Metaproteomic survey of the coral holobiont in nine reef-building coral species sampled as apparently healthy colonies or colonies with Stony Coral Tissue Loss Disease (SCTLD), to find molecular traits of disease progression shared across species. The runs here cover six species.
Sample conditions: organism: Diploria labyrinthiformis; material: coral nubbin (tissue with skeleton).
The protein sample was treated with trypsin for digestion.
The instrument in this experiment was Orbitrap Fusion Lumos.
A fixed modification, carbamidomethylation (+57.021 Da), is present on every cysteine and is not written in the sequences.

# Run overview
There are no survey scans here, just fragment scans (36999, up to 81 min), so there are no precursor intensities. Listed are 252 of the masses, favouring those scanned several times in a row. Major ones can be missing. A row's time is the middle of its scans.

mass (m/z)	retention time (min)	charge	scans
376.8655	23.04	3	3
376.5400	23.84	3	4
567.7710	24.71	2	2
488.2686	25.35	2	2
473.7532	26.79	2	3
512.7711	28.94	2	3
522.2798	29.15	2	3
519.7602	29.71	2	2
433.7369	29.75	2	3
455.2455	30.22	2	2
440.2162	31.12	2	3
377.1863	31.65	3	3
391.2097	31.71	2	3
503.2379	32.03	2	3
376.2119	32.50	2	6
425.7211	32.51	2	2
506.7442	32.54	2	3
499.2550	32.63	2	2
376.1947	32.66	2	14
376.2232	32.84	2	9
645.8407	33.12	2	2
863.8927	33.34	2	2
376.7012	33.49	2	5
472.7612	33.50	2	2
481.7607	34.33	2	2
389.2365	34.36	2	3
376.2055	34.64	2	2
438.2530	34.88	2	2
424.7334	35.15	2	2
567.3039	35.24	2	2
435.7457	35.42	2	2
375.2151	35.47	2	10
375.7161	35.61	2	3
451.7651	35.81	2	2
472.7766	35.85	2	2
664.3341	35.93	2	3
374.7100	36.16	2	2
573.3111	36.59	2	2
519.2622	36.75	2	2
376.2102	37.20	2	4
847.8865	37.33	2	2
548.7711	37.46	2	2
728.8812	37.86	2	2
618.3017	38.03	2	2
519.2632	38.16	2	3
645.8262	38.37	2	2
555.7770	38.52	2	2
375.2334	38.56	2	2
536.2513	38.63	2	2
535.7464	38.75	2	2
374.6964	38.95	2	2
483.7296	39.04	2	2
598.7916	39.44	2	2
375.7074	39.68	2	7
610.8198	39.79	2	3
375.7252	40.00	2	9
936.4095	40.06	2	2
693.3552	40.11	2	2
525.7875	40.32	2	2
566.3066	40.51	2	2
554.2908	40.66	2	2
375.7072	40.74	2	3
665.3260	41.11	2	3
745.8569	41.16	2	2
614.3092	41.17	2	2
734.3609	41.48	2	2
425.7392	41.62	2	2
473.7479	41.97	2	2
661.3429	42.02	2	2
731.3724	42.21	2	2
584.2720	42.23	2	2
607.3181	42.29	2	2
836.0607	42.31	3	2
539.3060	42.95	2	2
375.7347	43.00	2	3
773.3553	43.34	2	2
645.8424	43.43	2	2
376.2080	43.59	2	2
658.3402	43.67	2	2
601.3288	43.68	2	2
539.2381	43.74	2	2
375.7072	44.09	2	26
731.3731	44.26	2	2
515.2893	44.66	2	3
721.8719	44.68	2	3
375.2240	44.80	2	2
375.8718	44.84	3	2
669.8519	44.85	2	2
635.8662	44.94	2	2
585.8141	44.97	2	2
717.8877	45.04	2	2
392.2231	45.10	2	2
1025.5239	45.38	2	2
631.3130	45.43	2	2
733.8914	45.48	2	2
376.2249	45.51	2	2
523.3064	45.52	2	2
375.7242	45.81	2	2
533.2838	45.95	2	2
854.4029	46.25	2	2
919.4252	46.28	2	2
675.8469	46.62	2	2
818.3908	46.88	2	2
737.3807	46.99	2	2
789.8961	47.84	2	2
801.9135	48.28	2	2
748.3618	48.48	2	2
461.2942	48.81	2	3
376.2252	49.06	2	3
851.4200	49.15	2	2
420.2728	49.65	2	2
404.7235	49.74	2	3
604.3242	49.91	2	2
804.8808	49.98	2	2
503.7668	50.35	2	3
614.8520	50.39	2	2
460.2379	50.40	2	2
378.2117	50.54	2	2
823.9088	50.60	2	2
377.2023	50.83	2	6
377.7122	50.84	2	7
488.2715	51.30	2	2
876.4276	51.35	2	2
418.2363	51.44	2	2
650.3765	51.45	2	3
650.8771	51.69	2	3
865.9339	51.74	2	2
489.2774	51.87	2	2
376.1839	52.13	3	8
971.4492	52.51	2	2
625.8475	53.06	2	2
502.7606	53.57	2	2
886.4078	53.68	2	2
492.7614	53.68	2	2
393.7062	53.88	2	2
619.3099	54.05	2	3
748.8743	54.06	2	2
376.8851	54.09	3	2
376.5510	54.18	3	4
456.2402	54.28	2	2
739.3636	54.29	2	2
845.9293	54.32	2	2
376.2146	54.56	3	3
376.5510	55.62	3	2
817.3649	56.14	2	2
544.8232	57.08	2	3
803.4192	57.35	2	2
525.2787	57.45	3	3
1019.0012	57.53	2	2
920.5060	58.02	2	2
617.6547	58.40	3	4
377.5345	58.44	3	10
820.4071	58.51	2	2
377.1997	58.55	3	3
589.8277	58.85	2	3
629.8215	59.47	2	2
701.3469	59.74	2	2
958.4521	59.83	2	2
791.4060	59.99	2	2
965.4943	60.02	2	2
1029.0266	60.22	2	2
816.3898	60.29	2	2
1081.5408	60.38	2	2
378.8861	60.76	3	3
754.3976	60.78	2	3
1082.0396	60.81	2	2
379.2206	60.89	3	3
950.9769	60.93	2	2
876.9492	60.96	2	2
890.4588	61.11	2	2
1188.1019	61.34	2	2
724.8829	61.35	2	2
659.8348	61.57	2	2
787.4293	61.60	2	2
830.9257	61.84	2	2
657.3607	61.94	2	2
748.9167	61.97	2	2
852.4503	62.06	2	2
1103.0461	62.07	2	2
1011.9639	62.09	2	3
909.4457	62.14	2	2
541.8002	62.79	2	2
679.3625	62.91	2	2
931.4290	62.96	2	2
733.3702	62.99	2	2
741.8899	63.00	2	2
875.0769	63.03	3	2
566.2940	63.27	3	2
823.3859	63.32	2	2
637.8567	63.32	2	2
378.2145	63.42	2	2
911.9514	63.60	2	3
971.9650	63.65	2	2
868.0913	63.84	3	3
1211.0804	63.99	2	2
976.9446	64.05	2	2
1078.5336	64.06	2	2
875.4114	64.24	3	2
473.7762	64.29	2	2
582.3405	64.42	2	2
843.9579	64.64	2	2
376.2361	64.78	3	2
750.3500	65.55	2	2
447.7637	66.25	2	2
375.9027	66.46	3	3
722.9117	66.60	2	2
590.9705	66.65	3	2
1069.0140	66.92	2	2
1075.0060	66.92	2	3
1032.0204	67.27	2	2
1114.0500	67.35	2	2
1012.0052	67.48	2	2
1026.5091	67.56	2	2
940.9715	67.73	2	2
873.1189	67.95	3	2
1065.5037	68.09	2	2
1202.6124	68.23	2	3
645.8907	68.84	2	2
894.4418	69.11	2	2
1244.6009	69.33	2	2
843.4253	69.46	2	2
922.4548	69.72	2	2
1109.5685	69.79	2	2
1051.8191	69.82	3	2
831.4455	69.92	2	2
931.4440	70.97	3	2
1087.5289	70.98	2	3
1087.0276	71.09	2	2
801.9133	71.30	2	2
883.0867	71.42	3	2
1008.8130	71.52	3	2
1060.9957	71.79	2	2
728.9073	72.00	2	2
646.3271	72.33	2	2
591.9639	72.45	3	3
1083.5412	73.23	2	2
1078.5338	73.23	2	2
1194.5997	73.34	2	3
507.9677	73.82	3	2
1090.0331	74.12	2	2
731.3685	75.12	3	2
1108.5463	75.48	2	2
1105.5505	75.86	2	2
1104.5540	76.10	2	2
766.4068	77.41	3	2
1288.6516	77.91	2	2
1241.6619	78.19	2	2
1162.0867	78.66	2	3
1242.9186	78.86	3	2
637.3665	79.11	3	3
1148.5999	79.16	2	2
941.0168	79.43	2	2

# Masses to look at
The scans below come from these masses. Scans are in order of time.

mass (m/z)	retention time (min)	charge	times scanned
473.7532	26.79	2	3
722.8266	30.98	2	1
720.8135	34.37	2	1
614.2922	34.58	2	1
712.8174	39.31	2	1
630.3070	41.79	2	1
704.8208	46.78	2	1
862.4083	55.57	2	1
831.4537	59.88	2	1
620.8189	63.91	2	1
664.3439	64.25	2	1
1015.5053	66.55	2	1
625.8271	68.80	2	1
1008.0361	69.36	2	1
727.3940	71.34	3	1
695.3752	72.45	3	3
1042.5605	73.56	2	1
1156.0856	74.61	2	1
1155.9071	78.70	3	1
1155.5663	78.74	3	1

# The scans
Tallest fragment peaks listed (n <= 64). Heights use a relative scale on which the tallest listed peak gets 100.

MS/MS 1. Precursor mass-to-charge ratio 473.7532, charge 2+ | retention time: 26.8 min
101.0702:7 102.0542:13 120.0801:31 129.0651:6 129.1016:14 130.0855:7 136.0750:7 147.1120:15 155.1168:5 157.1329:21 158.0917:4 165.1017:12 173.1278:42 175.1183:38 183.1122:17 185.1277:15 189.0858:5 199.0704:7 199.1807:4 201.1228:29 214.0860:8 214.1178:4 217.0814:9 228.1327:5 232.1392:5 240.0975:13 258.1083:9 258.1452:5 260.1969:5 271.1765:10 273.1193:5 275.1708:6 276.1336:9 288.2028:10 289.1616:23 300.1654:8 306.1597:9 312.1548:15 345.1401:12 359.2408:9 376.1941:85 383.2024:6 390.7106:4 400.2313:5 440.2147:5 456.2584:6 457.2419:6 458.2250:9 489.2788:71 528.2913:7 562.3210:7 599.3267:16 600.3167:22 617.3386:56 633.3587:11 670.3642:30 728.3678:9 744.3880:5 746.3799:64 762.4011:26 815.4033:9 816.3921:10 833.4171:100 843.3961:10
Shortlist:
* LSEQLSGGR [99%]
Labelled peaks: immonium Q 101.07; immonium E 102.05; y1-NH3 158.09; a2 173.13; y1 175.12; b2-H2O 183.11; internal-SE-CO 189.09; internal-SE-H2O 199.07; b2 201.12; internal-SE 217.08; y2 232.14; internal-EQ-H2O 240.10; internal-EQ 258.11; internal-LSG 258.15; y3 289.16; y6-H2O^2 300.17; b3-H2O 312.15; internal-SEQ 345.14; y4 376.19; b4-H2O 440.21; b4 458.23; y5 489.28; y6-H2O 599.33; y6-NH3 600.32; y6 617.34; y7-H2O 728.37; y7 746.38; y8-H2O 815.40; y8-NH3 816.39; y8 833.42

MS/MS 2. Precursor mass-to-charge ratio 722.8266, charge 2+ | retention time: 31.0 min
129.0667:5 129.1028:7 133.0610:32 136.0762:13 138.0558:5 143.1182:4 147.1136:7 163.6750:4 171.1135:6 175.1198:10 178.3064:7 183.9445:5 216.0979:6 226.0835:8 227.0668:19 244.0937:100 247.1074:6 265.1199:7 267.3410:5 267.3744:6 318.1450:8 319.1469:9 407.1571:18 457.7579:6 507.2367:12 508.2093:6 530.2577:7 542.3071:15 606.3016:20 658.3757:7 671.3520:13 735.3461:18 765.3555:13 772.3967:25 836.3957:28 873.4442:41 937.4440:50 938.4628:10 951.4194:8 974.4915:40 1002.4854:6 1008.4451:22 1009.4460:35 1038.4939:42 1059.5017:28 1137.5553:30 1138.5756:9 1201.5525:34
Shortlist:
* DQYTTTEVNM(+15.99)AR [99%]
Labelled peaks: immonium Y 136.08; y1 175.12; a2 216.10; b2-H2O 226.08; b2-NH3 227.07; b2 244.09; internal-YT-H2O 247.11; internal-YT 265.12; b3 407.16; y4 507.24; b4 508.21; y5-CH4SO 542.31; y5 606.30; y6-CH4SO 671.35; y6 735.35; y7-CH4SO 772.40; y7 836.40; y8-CH4SO 873.44; y8 937.44; y9-CH4SO 974.49; y9 1038.49; y10-CH4SO 1137.56; y10 1201.55

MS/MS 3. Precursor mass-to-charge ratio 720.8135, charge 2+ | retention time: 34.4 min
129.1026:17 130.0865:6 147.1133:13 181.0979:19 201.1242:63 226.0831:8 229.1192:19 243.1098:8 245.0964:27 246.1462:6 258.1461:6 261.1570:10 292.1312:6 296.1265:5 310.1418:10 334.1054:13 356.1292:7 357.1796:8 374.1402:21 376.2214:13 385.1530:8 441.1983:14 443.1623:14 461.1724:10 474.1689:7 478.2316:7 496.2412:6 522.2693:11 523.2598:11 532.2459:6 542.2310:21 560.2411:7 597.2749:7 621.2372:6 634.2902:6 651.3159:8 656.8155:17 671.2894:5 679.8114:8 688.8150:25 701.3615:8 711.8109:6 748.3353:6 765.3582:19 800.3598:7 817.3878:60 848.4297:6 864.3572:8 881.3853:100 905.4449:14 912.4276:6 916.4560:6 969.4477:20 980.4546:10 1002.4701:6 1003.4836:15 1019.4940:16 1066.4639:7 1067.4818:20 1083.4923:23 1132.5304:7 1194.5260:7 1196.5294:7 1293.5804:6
Shortlist:
* M(+15.99)PESVPM(+15.99)DNFNK [99%]
Labelled peaks: y1-H2O 129.10; y1-NH3 130.09; y1 147.11; b2-CH4SO 181.10; b2 245.10; y2 261.16; b3-CH4SO 310.14; b3-H2O 356.13; b3 374.14; y7^2 441.20; b4-H2O 443.16; b4 461.17; internal-PM(+15.99)DN 474.17; b5-CH4SO 496.24; y4 522.27; a5 532.25; b5-H2O 542.23; b5 560.24; internal-PM(+15.99)DNF 621.24; precursor-CH4SO^2 688.82; precursor-H2O^2 711.81; y7-CH4SO 817.39; y7-NH3 864.36; y7 881.39; y8-CH4SO 916.46; y8 980.45; y9-CH4SO 1003.48; y9 1067.48; y10-CH4SO 1132.53; y10 1196.53; y11 1293.58

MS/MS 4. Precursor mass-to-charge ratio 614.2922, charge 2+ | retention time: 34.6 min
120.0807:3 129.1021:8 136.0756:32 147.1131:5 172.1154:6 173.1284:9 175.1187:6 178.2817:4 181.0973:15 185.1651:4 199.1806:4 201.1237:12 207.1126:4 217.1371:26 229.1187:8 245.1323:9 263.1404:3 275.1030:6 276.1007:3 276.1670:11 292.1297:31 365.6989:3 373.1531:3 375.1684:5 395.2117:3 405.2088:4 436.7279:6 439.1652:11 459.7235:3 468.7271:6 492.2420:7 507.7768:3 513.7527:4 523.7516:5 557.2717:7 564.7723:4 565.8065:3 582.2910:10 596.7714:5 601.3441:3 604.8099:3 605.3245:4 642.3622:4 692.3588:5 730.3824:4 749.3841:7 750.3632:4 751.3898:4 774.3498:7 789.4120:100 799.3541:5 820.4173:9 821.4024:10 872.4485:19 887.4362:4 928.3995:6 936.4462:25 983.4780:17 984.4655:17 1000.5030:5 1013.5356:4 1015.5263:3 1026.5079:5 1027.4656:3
Shortlist:
* YQM(+15.99)PSLSETR [99%]
Labelled peaks: immonium Y 136.08; internal-SL-CO 173.13; y1 175.12; internal-SL 201.12; b2-NH3 275.10; internal-QM(+15.99) 276.10; y2 276.17; b2 292.13; internal-QM(+15.99)P 373.15; b3-CH4SO 375.17; y7^2 395.21; y3 405.21; y8-CH4SO^2 436.73; b3 439.17; y8-H2O^2 459.72; y8^2 468.73; y4 492.24; y9-H2O^2 523.75; precursor-CH4SO^2 582.29; y5 605.32; y6 692.36; y7 789.41; y8-CH4SO 872.45; y8 936.45; y9-CH4SO 1000.50

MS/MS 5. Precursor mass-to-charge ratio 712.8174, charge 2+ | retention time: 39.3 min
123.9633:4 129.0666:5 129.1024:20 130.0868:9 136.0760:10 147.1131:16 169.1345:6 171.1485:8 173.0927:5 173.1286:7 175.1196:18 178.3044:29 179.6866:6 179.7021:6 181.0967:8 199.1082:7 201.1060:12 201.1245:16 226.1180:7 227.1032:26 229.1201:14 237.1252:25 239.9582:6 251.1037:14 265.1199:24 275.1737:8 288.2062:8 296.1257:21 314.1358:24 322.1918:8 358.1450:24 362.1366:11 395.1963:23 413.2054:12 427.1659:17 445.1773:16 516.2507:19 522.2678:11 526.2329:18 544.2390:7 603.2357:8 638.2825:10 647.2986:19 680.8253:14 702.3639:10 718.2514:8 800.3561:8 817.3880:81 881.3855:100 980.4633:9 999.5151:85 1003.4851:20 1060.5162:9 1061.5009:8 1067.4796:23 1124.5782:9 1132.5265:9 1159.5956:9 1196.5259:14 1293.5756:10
Relative to scan 3, the neutral mass is about 15.99 Da lighter. Recurring here: that scan's y1, y4, y7, y8, y9, y10 and y11. Shifted by that mass: that scan's b3 to 358.15, b4 to 445.18, b5 to 544.24.
Shortlist:
* MPESVPM(+15.99)DNFNK [99%]
Labelled peaks: y1-H2O 129.10; y1-NH3 130.09; y1 147.11; a2 201.11; internal-PES-H2O 296.13; internal-PES 314.14; b3 358.15; internal-PESV 413.21; b4-H2O 427.17; b4 445.18; a5 516.25; y4 522.27; b5-H2O 526.23; b5 544.24; y11-H2O^2 638.28; y11^2 647.30; y7-CH4SO 817.39; y7 881.39; y8 980.46; y9-CH4SO 1003.49; y9 1067.48; y10-CH4SO 1132.53; y10 1196.53; y11 1293.58

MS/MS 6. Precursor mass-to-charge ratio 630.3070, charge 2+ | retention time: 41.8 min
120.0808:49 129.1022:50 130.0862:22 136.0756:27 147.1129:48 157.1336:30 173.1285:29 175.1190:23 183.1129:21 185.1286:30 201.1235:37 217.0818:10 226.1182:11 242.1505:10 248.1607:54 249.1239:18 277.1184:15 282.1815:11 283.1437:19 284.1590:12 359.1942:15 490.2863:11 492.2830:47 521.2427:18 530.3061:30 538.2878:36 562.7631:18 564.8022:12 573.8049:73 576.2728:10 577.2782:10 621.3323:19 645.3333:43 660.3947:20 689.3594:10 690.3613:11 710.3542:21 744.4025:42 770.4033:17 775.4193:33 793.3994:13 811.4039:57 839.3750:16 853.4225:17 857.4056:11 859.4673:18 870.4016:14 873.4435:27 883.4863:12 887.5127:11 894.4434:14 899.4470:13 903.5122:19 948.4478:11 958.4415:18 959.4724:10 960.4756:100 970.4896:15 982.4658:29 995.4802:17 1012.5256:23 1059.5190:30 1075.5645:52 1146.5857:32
Shortlist:
* VTTM(+15.99)TSMPTFK [99%]
Labelled peaks: immonium F 120.08; y1-H2O 129.10; y1-NH3 130.09; y1 147.11; a2 173.13; b2-H2O 183.11; b2 201.12; b3-H2O 284.16; y4 492.28; y9-H2O^2 521.24; y6 710.35; y7-H2O 793.40; y7 811.40; y8-CH4SO 894.44; y8 958.44

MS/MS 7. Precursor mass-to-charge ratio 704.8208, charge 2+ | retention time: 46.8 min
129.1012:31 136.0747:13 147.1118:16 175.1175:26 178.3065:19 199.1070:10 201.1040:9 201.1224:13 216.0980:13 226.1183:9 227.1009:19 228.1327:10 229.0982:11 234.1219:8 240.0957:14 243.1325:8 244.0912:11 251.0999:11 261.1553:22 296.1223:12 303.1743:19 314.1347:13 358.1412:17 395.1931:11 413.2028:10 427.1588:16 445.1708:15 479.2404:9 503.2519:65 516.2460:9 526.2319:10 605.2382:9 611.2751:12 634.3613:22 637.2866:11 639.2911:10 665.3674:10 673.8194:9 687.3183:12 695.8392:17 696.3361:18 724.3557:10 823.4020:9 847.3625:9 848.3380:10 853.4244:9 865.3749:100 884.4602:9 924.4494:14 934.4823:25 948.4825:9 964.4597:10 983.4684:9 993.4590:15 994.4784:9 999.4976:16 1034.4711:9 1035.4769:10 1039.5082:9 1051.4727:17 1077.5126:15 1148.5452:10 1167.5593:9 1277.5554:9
Against scan 5, the neutral mass is about 15.99 Da lighter. Recurring here: scan 5's b3, b4 and y1. Shifted by that mass, divided by the ion's charge: that scan's y7 to 865.37, y8 to 964.46, y9 to 1051.47, y11 to 1277.56, y11^2 to 639.29.
Shortlist:
* MPESVPMDNFNK [99%]
Labelled peaks: y1-H2O 129.10; y1 147.11; a2 201.10; b2 229.10; y2 261.16; internal-PES-H2O 296.12; internal-PES 314.13; b3 358.14; internal-PESV 413.20; b4-H2O 427.16; b4 445.17; b5-H2O 526.23; internal-PMDNF 605.24; y5 637.29; y11^2 639.29; y7-H2O 847.36; y7-NH3 848.34; y7 865.37; y8 964.46; y9-NH3 1034.47; y9-NH3 13C 1035.48; y9 1051.47; y11 1277.56

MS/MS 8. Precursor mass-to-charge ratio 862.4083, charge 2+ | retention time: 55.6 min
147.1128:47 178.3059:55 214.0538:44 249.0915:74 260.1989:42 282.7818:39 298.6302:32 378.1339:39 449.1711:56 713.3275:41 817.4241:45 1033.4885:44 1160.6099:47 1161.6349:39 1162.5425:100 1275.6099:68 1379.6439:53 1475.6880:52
Shortlist:
* TM(+15.99)EALEDTWENLQK [99%]
Labelled peaks: y1 147.11; b2 249.09; b3 378.13; b4 449.17; y6 817.42; y8 1033.49; y9 1162.54; y10 1275.61; y12 1475.69

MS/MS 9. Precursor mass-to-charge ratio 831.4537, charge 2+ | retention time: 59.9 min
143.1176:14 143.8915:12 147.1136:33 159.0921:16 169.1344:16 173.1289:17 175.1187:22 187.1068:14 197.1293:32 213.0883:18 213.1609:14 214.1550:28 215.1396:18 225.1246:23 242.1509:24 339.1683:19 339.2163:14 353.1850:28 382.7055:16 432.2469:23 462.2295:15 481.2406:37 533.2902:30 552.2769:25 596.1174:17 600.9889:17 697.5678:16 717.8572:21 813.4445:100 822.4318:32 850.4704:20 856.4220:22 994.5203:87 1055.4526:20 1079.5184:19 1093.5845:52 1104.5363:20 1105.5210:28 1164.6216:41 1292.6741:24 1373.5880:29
Shortlist:
* QLQQAVGSFGLTGLDK [99%]
Labelled peaks: y1 147.11; internal-LT-H2O 197.13; a2 214.16; internal-LT 215.14; b2-NH3 225.12; b2 242.15; b3-NH3 353.19; y4 432.25; b4-NH3 481.24; y5 533.29; b5-NH3 552.28; precursor-H2O^2 822.43; y8 850.47; y10 994.52; y11 1093.58; y12 1164.62; y13 1292.67

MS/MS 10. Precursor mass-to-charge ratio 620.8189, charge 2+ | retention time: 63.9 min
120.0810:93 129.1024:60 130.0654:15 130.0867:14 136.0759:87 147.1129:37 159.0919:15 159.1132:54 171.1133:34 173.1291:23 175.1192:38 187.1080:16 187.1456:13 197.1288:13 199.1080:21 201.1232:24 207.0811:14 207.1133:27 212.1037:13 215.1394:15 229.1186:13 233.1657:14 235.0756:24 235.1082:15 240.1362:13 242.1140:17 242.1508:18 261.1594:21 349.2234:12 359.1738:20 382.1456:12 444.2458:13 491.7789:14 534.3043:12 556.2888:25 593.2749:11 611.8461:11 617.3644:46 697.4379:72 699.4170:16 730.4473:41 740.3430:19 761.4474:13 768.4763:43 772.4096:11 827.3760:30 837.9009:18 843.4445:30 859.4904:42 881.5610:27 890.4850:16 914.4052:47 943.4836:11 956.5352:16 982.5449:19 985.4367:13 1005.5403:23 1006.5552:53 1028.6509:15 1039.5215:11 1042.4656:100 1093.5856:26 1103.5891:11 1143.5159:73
Shortlist:
* M(+15.99)SFEISEIIR [99%]
Labelled peaks: immonium F 120.08; y1 175.12; a2 207.08; b2 235.08; b3 382.15; y5 617.36; y6 730.45; y7 859.49; y8 1006.56; y9 1093.59

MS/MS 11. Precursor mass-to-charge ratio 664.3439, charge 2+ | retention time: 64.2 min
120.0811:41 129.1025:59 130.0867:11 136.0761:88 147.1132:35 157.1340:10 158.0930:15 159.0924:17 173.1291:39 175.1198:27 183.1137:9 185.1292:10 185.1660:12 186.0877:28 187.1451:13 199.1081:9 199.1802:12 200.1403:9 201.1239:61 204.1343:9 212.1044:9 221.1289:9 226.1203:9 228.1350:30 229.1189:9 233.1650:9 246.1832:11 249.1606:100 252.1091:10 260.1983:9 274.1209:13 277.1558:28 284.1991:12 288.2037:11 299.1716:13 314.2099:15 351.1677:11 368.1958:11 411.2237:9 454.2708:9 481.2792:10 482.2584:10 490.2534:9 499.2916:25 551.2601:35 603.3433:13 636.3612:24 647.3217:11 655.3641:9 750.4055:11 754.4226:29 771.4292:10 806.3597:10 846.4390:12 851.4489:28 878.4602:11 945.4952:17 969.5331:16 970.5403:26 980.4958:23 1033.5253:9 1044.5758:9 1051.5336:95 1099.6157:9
Shortlist:
* YIAETFLEDVK [99%]
Labelled peaks: immonium F 120.08; y1-H2O 129.10; y1-NH3 130.09; immonium Y 136.08; y1 147.11; y2 246.18; a2 249.16; b2 277.16; y4 490.25; y6 750.41; y7 851.45; y8 980.50; y9-H2O 1033.53; y9 1051.53

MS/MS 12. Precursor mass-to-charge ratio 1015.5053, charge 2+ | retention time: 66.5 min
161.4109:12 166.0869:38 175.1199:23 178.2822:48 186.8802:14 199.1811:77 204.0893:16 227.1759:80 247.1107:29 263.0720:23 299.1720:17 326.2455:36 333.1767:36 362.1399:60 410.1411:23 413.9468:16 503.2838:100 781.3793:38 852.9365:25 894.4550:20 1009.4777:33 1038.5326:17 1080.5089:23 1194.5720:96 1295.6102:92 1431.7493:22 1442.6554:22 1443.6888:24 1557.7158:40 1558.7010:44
Shortlist:
* IIVM(+15.99)DFTGGAEIYDGLGDK [90%]
Labelled peaks: a2 199.18; b2 227.18; internal-VM(+15.99) 247.11; internal-M(+15.99)D 263.07; b3 326.25; internal-VM(+15.99)D 362.14; internal-M(+15.99)DF 410.14; y9 1009.48; y10 1080.51; y12 1194.57; y13 1295.61; y14 1442.66; y15 1557.72

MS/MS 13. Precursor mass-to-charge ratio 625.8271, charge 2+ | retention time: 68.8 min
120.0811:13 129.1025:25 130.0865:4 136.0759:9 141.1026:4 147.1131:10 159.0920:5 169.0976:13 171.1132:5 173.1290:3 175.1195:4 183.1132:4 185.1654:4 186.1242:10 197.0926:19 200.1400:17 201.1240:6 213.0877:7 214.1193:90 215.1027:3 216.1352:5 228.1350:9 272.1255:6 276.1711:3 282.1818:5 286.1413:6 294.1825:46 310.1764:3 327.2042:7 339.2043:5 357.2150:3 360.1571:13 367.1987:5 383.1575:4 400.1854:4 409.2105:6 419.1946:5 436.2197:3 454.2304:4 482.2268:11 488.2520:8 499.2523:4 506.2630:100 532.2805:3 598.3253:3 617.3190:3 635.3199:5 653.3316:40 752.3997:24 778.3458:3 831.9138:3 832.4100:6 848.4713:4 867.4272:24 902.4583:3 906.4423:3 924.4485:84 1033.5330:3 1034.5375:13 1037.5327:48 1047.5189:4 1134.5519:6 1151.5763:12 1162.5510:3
Shortlist:
* VNLGDVFPDFK [99%]
Labelled peaks: immonium F 120.08; y1-H2O 129.10; y1-NH3 130.09; y1 147.11; internal-LG 171.11; a2 186.12; b2-NH3 197.09; internal-NL-CO 200.14; internal-PD 213.09; b2 214.12; internal-DV 215.10; internal-NL 228.14; internal-GDV 272.13; y2-H2O 276.17; internal-LGD 286.14; y2 294.18; b3-NH3 310.18; b3 327.20; internal-FPD 360.16; b4-NH3 367.20; internal-NLGD 400.19; y3 409.21; internal-GDVF 419.19; b5-NH3 482.23; y4-H2O 488.25; b5 499.25; y4 506.26; b6 598.33; precursor-NH3^2 617.32; y5-H2O 635.32; y5 653.33; y6 752.40; y7 867.43; y8-H2O 906.44; y8 924.45; y9 1037.53; y10-NH3 1134.55; y10 1151.58

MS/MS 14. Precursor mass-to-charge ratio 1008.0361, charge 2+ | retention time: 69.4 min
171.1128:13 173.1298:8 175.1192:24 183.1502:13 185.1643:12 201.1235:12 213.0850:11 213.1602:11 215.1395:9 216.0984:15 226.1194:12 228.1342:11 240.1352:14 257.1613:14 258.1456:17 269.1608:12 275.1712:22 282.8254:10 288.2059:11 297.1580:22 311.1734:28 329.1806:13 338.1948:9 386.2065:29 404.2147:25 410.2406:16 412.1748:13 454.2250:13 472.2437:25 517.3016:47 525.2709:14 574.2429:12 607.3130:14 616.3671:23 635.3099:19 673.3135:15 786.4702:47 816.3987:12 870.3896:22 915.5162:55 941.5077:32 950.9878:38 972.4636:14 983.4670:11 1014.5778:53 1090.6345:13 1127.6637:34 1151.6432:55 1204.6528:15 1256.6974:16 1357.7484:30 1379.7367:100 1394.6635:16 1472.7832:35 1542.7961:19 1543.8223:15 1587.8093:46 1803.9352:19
Shortlist:
* LGGTVDDTELVEGLVLEQK [99%]
Labelled peaks: b2 171.11; internal-TV-CO 173.13; internal-LV-CO 185.16; internal-TV 201.12; internal-LV 213.16; internal-GGT 216.10; b3 228.13; y2-H2O 257.16; y2-NH3 258.15; y2 275.17; b4-H2O 311.17; b4 329.18; y3-H2O 386.21; y3 404.21; b5-H2O 410.24; y4 517.30; b6-H2O 525.27; y5 616.37; y7 786.47; b9-H2O 870.39; y8 915.52; b10-H2O 983.47; y9 1014.58; y10 1127.66; y11 1256.70; y12 1357.75; y13 1472.78; y14 1587.81

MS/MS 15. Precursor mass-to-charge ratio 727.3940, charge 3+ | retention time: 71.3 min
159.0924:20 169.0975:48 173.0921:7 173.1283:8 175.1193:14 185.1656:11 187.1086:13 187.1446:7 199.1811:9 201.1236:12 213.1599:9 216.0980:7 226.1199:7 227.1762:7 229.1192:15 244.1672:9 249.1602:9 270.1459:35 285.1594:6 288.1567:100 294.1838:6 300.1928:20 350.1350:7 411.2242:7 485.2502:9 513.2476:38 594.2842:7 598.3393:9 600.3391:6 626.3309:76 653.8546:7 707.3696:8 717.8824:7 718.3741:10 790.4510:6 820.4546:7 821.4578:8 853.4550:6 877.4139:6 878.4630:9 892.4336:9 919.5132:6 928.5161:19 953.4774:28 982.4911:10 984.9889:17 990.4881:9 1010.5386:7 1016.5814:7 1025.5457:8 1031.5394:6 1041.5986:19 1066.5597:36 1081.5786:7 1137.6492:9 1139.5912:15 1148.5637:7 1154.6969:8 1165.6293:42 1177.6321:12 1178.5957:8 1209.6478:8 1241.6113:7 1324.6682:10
Shortlist:
* ISGPDQKKFEEVLLGDQFK picked at isotope +2 [85%]
Labelled peaks: a2 173.13; b2 201.12; y2 294.18; y5 594.28; y6 707.37; y12-H2O^2 717.88; y12-NH3^2 718.37; y7 820.45; b15^2 821.46; y8 919.51; y9-NH3 1031.54; y10 1177.63; b11-H2O 1241.61; y11 1324.67

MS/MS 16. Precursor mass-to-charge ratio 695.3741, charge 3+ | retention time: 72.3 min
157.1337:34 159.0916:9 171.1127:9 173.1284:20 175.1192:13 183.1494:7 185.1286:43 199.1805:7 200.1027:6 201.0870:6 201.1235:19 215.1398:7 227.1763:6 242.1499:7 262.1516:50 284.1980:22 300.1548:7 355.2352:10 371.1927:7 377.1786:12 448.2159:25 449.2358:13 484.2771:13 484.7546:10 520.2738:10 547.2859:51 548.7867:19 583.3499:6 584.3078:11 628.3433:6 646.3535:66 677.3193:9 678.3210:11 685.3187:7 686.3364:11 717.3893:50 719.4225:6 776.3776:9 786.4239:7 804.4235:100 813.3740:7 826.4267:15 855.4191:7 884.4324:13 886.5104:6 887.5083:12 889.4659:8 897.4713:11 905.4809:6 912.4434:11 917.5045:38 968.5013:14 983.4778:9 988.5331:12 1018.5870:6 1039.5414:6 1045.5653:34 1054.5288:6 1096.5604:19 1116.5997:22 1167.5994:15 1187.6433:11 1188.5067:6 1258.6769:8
Shortlist:
* AIVAEVNEAAAGALSAVVADSR [99%]
Labelled peaks: a2 157.13; internal-VA 171.11; internal-LS-CO 173.13; y1 175.12; b2 185.13; internal-AAG 200.10; internal-AE 201.09; internal-LS 201.12; internal-GAL 242.15; y2 262.15; b3 284.20; internal-VAE 300.15; b4 355.24; y3 377.18; y4 448.22; b5 484.28; y5 547.29; b6 583.35; y6-H2O 628.34; y6 646.35; y7 717.39; y8 804.42; b8 826.43; b9 897.47; y9 917.50; b10 968.50; y10 988.53; b11 1039.54; y11 1045.57; b12 1096.56; y12 1116.60; b13 1167.60; y13 1187.64; y14 1258.68

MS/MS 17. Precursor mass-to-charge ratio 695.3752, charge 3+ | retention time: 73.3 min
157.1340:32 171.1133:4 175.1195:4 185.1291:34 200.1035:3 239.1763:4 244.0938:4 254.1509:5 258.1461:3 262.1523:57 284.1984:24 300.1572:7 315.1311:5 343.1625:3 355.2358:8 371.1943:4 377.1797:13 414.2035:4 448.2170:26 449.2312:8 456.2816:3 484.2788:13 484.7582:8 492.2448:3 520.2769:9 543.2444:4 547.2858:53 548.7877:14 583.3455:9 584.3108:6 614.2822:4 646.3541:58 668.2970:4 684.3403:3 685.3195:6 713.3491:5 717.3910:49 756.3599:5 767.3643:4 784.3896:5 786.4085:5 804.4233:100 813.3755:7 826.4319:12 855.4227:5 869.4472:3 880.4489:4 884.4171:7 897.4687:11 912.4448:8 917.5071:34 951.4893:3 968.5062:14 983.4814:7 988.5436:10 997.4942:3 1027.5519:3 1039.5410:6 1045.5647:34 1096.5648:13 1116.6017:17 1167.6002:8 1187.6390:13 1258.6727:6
The same precursor as scan 16. Recurring here: that scan's y7, y8, y9, y10, y11, y12, y13 and y14.
Shortlist:
* AIVAEVNEAAAGALSAVVADSR [99%]
Labelled peaks: a2 157.13; internal-VA 171.11; y1 175.12; b2 185.13; internal-AAG 200.10; internal-NE 244.09; internal-SAV 258.15; y2 262.15; b3 284.20; internal-VAE 300.16; internal-NEA 315.13; internal-EVN 343.16; b4 355.24; y3 377.18; y4 448.22; a5 456.28; b5 484.28; y5 547.29; b6 583.35; y6 646.35; y7 717.39; y8-H2O 786.41; y8 804.42; b8 826.43; b9-NH3 880.45; b9 897.47; y9 917.51; b10-NH3 951.49; b10 968.51; y10 988.54; y11-H2O 1027.55; b11 1039.54; y11 1045.56; b12 1096.56; y12 1116.60; b13 1167.60; y13 1187.64; y14 1258.67

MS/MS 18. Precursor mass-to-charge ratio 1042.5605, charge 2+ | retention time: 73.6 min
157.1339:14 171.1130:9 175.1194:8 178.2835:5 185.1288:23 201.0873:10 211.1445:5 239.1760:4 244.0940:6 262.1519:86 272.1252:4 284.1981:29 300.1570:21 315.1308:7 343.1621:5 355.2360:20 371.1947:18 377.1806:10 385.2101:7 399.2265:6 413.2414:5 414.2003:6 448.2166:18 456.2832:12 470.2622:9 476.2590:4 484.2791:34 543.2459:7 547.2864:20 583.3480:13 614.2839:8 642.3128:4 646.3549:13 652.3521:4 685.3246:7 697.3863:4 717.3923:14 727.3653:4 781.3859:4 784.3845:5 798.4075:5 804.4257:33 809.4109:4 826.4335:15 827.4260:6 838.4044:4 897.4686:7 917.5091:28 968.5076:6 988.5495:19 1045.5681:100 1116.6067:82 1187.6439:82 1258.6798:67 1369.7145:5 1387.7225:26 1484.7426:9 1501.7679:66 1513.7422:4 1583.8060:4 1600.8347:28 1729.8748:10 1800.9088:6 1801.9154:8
Same neutral mass as scan 17, in a different charge state and at about the same time. Recurring here: scan 17's y7, y8, y9, y10, y11, y12, y13 and y14.
Shortlist:
* AIVAEVNEAAAGALSAVVADSR [99%]
Labelled peaks: a2 157.13; internal-VA 171.11; y1 175.12; b2 185.13; internal-AE 201.09; internal-NE 244.09; y2 262.15; internal-EAA 272.13; b3 284.20; internal-VAE 300.16; internal-NEA 315.13; internal-EVN 343.16; b4 355.24; y3 377.18; internal-VVAD 385.21; internal-VAEV 399.23; internal-IVAE 413.24; internal-AEVN 414.20; y4 448.22; a5 456.28; b5 484.28; y5 547.29; b6 583.35; y6 646.35; b7 697.39; y7 717.39; y8 804.43; b8-NH3 809.41; b8 826.43; b9 897.47; y9 917.51; b10 968.51; y10 988.55; y11 1045.57; y12 1116.61; y13 1187.64; y14 1258.68; y15-H2O 1369.71; y15 1387.72; y16-NH3 1484.74; y16 1501.77; y17-NH3 1583.81; y17 1600.83; y18 1729.87; y19 1800.91; y19 13C 1801.92

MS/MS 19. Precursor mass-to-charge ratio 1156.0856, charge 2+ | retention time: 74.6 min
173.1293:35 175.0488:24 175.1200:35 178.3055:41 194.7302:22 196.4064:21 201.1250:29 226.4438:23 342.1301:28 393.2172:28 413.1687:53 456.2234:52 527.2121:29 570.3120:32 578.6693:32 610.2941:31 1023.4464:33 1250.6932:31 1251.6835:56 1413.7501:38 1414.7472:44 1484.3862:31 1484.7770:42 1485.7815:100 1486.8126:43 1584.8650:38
Shortlist:
* SINPDEAVAYGAAVQ(+0.98)AAILHGDK [75%]
Labelled peaks: a2 173.13; b2 201.13; internal-PDE 342.13; internal-PDEA 413.17; y4 456.22; y13 1251.68; y14 1414.75; y15 1485.78; y16 1584.87

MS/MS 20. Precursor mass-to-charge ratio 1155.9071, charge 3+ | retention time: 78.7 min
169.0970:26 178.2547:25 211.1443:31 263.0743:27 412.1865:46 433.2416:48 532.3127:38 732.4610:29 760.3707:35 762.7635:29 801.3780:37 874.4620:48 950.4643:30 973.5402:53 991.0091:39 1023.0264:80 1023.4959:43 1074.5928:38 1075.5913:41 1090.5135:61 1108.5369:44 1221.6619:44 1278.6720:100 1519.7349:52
Shortlist:
* IIGMTTFGESAPADQLFEMFGFTVENVVNTAK picked at isotope +1 [90%]
Labelled peaks: internal-AP 169.10; internal-PADQ 412.19; y4 433.24; y5 532.31; y8 874.46; b9 950.46; y9 973.54; y10 1074.59; y10 13C 1075.59; b11-H2O 1090.51; b11 1108.54; y11 1221.66; y12 1278.67; b15 1519.73

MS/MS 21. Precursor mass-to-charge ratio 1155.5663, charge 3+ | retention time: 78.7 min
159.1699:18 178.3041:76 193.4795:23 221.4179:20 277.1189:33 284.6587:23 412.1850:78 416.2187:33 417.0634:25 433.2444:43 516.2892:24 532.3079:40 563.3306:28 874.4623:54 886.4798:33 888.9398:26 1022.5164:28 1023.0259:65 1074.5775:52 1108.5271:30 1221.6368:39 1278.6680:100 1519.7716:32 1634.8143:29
Shortlist:
* IIGMTTFGESAPADQLFEMFGFTVENVVNTAK [90%]
Labelled peaks: internal-FE 277.12; internal-PADQ 412.19; y4-NH3 416.22; y4 433.24; b5 516.29; y5 532.31; y8 874.46; y10 1074.58; b11 1108.53; y11 1221.64; y12 1278.67

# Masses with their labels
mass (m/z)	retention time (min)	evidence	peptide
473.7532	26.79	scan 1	LSEQLSGGR
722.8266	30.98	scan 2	DQYTTTEVNM(+15.99)AR
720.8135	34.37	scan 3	M(+15.99)PESVPM(+15.99)DNFNK
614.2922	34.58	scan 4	YQM(+15.99)PSLSETR
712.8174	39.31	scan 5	MPESVPM(+15.99)DNFNK
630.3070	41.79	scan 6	VTTM(+15.99)TSMPTFK
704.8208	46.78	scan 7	MPESVPMDNFNK
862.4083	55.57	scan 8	TM(+15.99)EALEDTWENLQK
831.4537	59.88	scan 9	QLQQAVGSFGLTGLDK
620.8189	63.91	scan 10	M(+15.99)SFEISEIIR
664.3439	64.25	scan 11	YIAETFLEDVK
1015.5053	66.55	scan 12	IIVM(+15.99)DFTGGAEIYDGLGDK
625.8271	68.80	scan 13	VNLGDVFPDFK
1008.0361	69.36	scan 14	LGGTVDDTELVEGLVLEQK
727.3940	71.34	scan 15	ISGPDQKKFEEVLLGDQFK picked at isotope +2
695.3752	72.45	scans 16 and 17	AIVAEVNEAAAGALSAVVADSR
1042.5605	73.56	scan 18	AIVAEVNEAAAGALSAVVADSR
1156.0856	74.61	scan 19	SINPDEAVAYGAAVQ(+0.98)AAILHGDK (uncertain)
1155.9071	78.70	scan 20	IIGMTTFGESAPADQLFEMFGFTVENVVNTAK picked at isotope +1
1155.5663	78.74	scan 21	IIGMTTFGESAPADQLFEMFGFTVENVVNTAK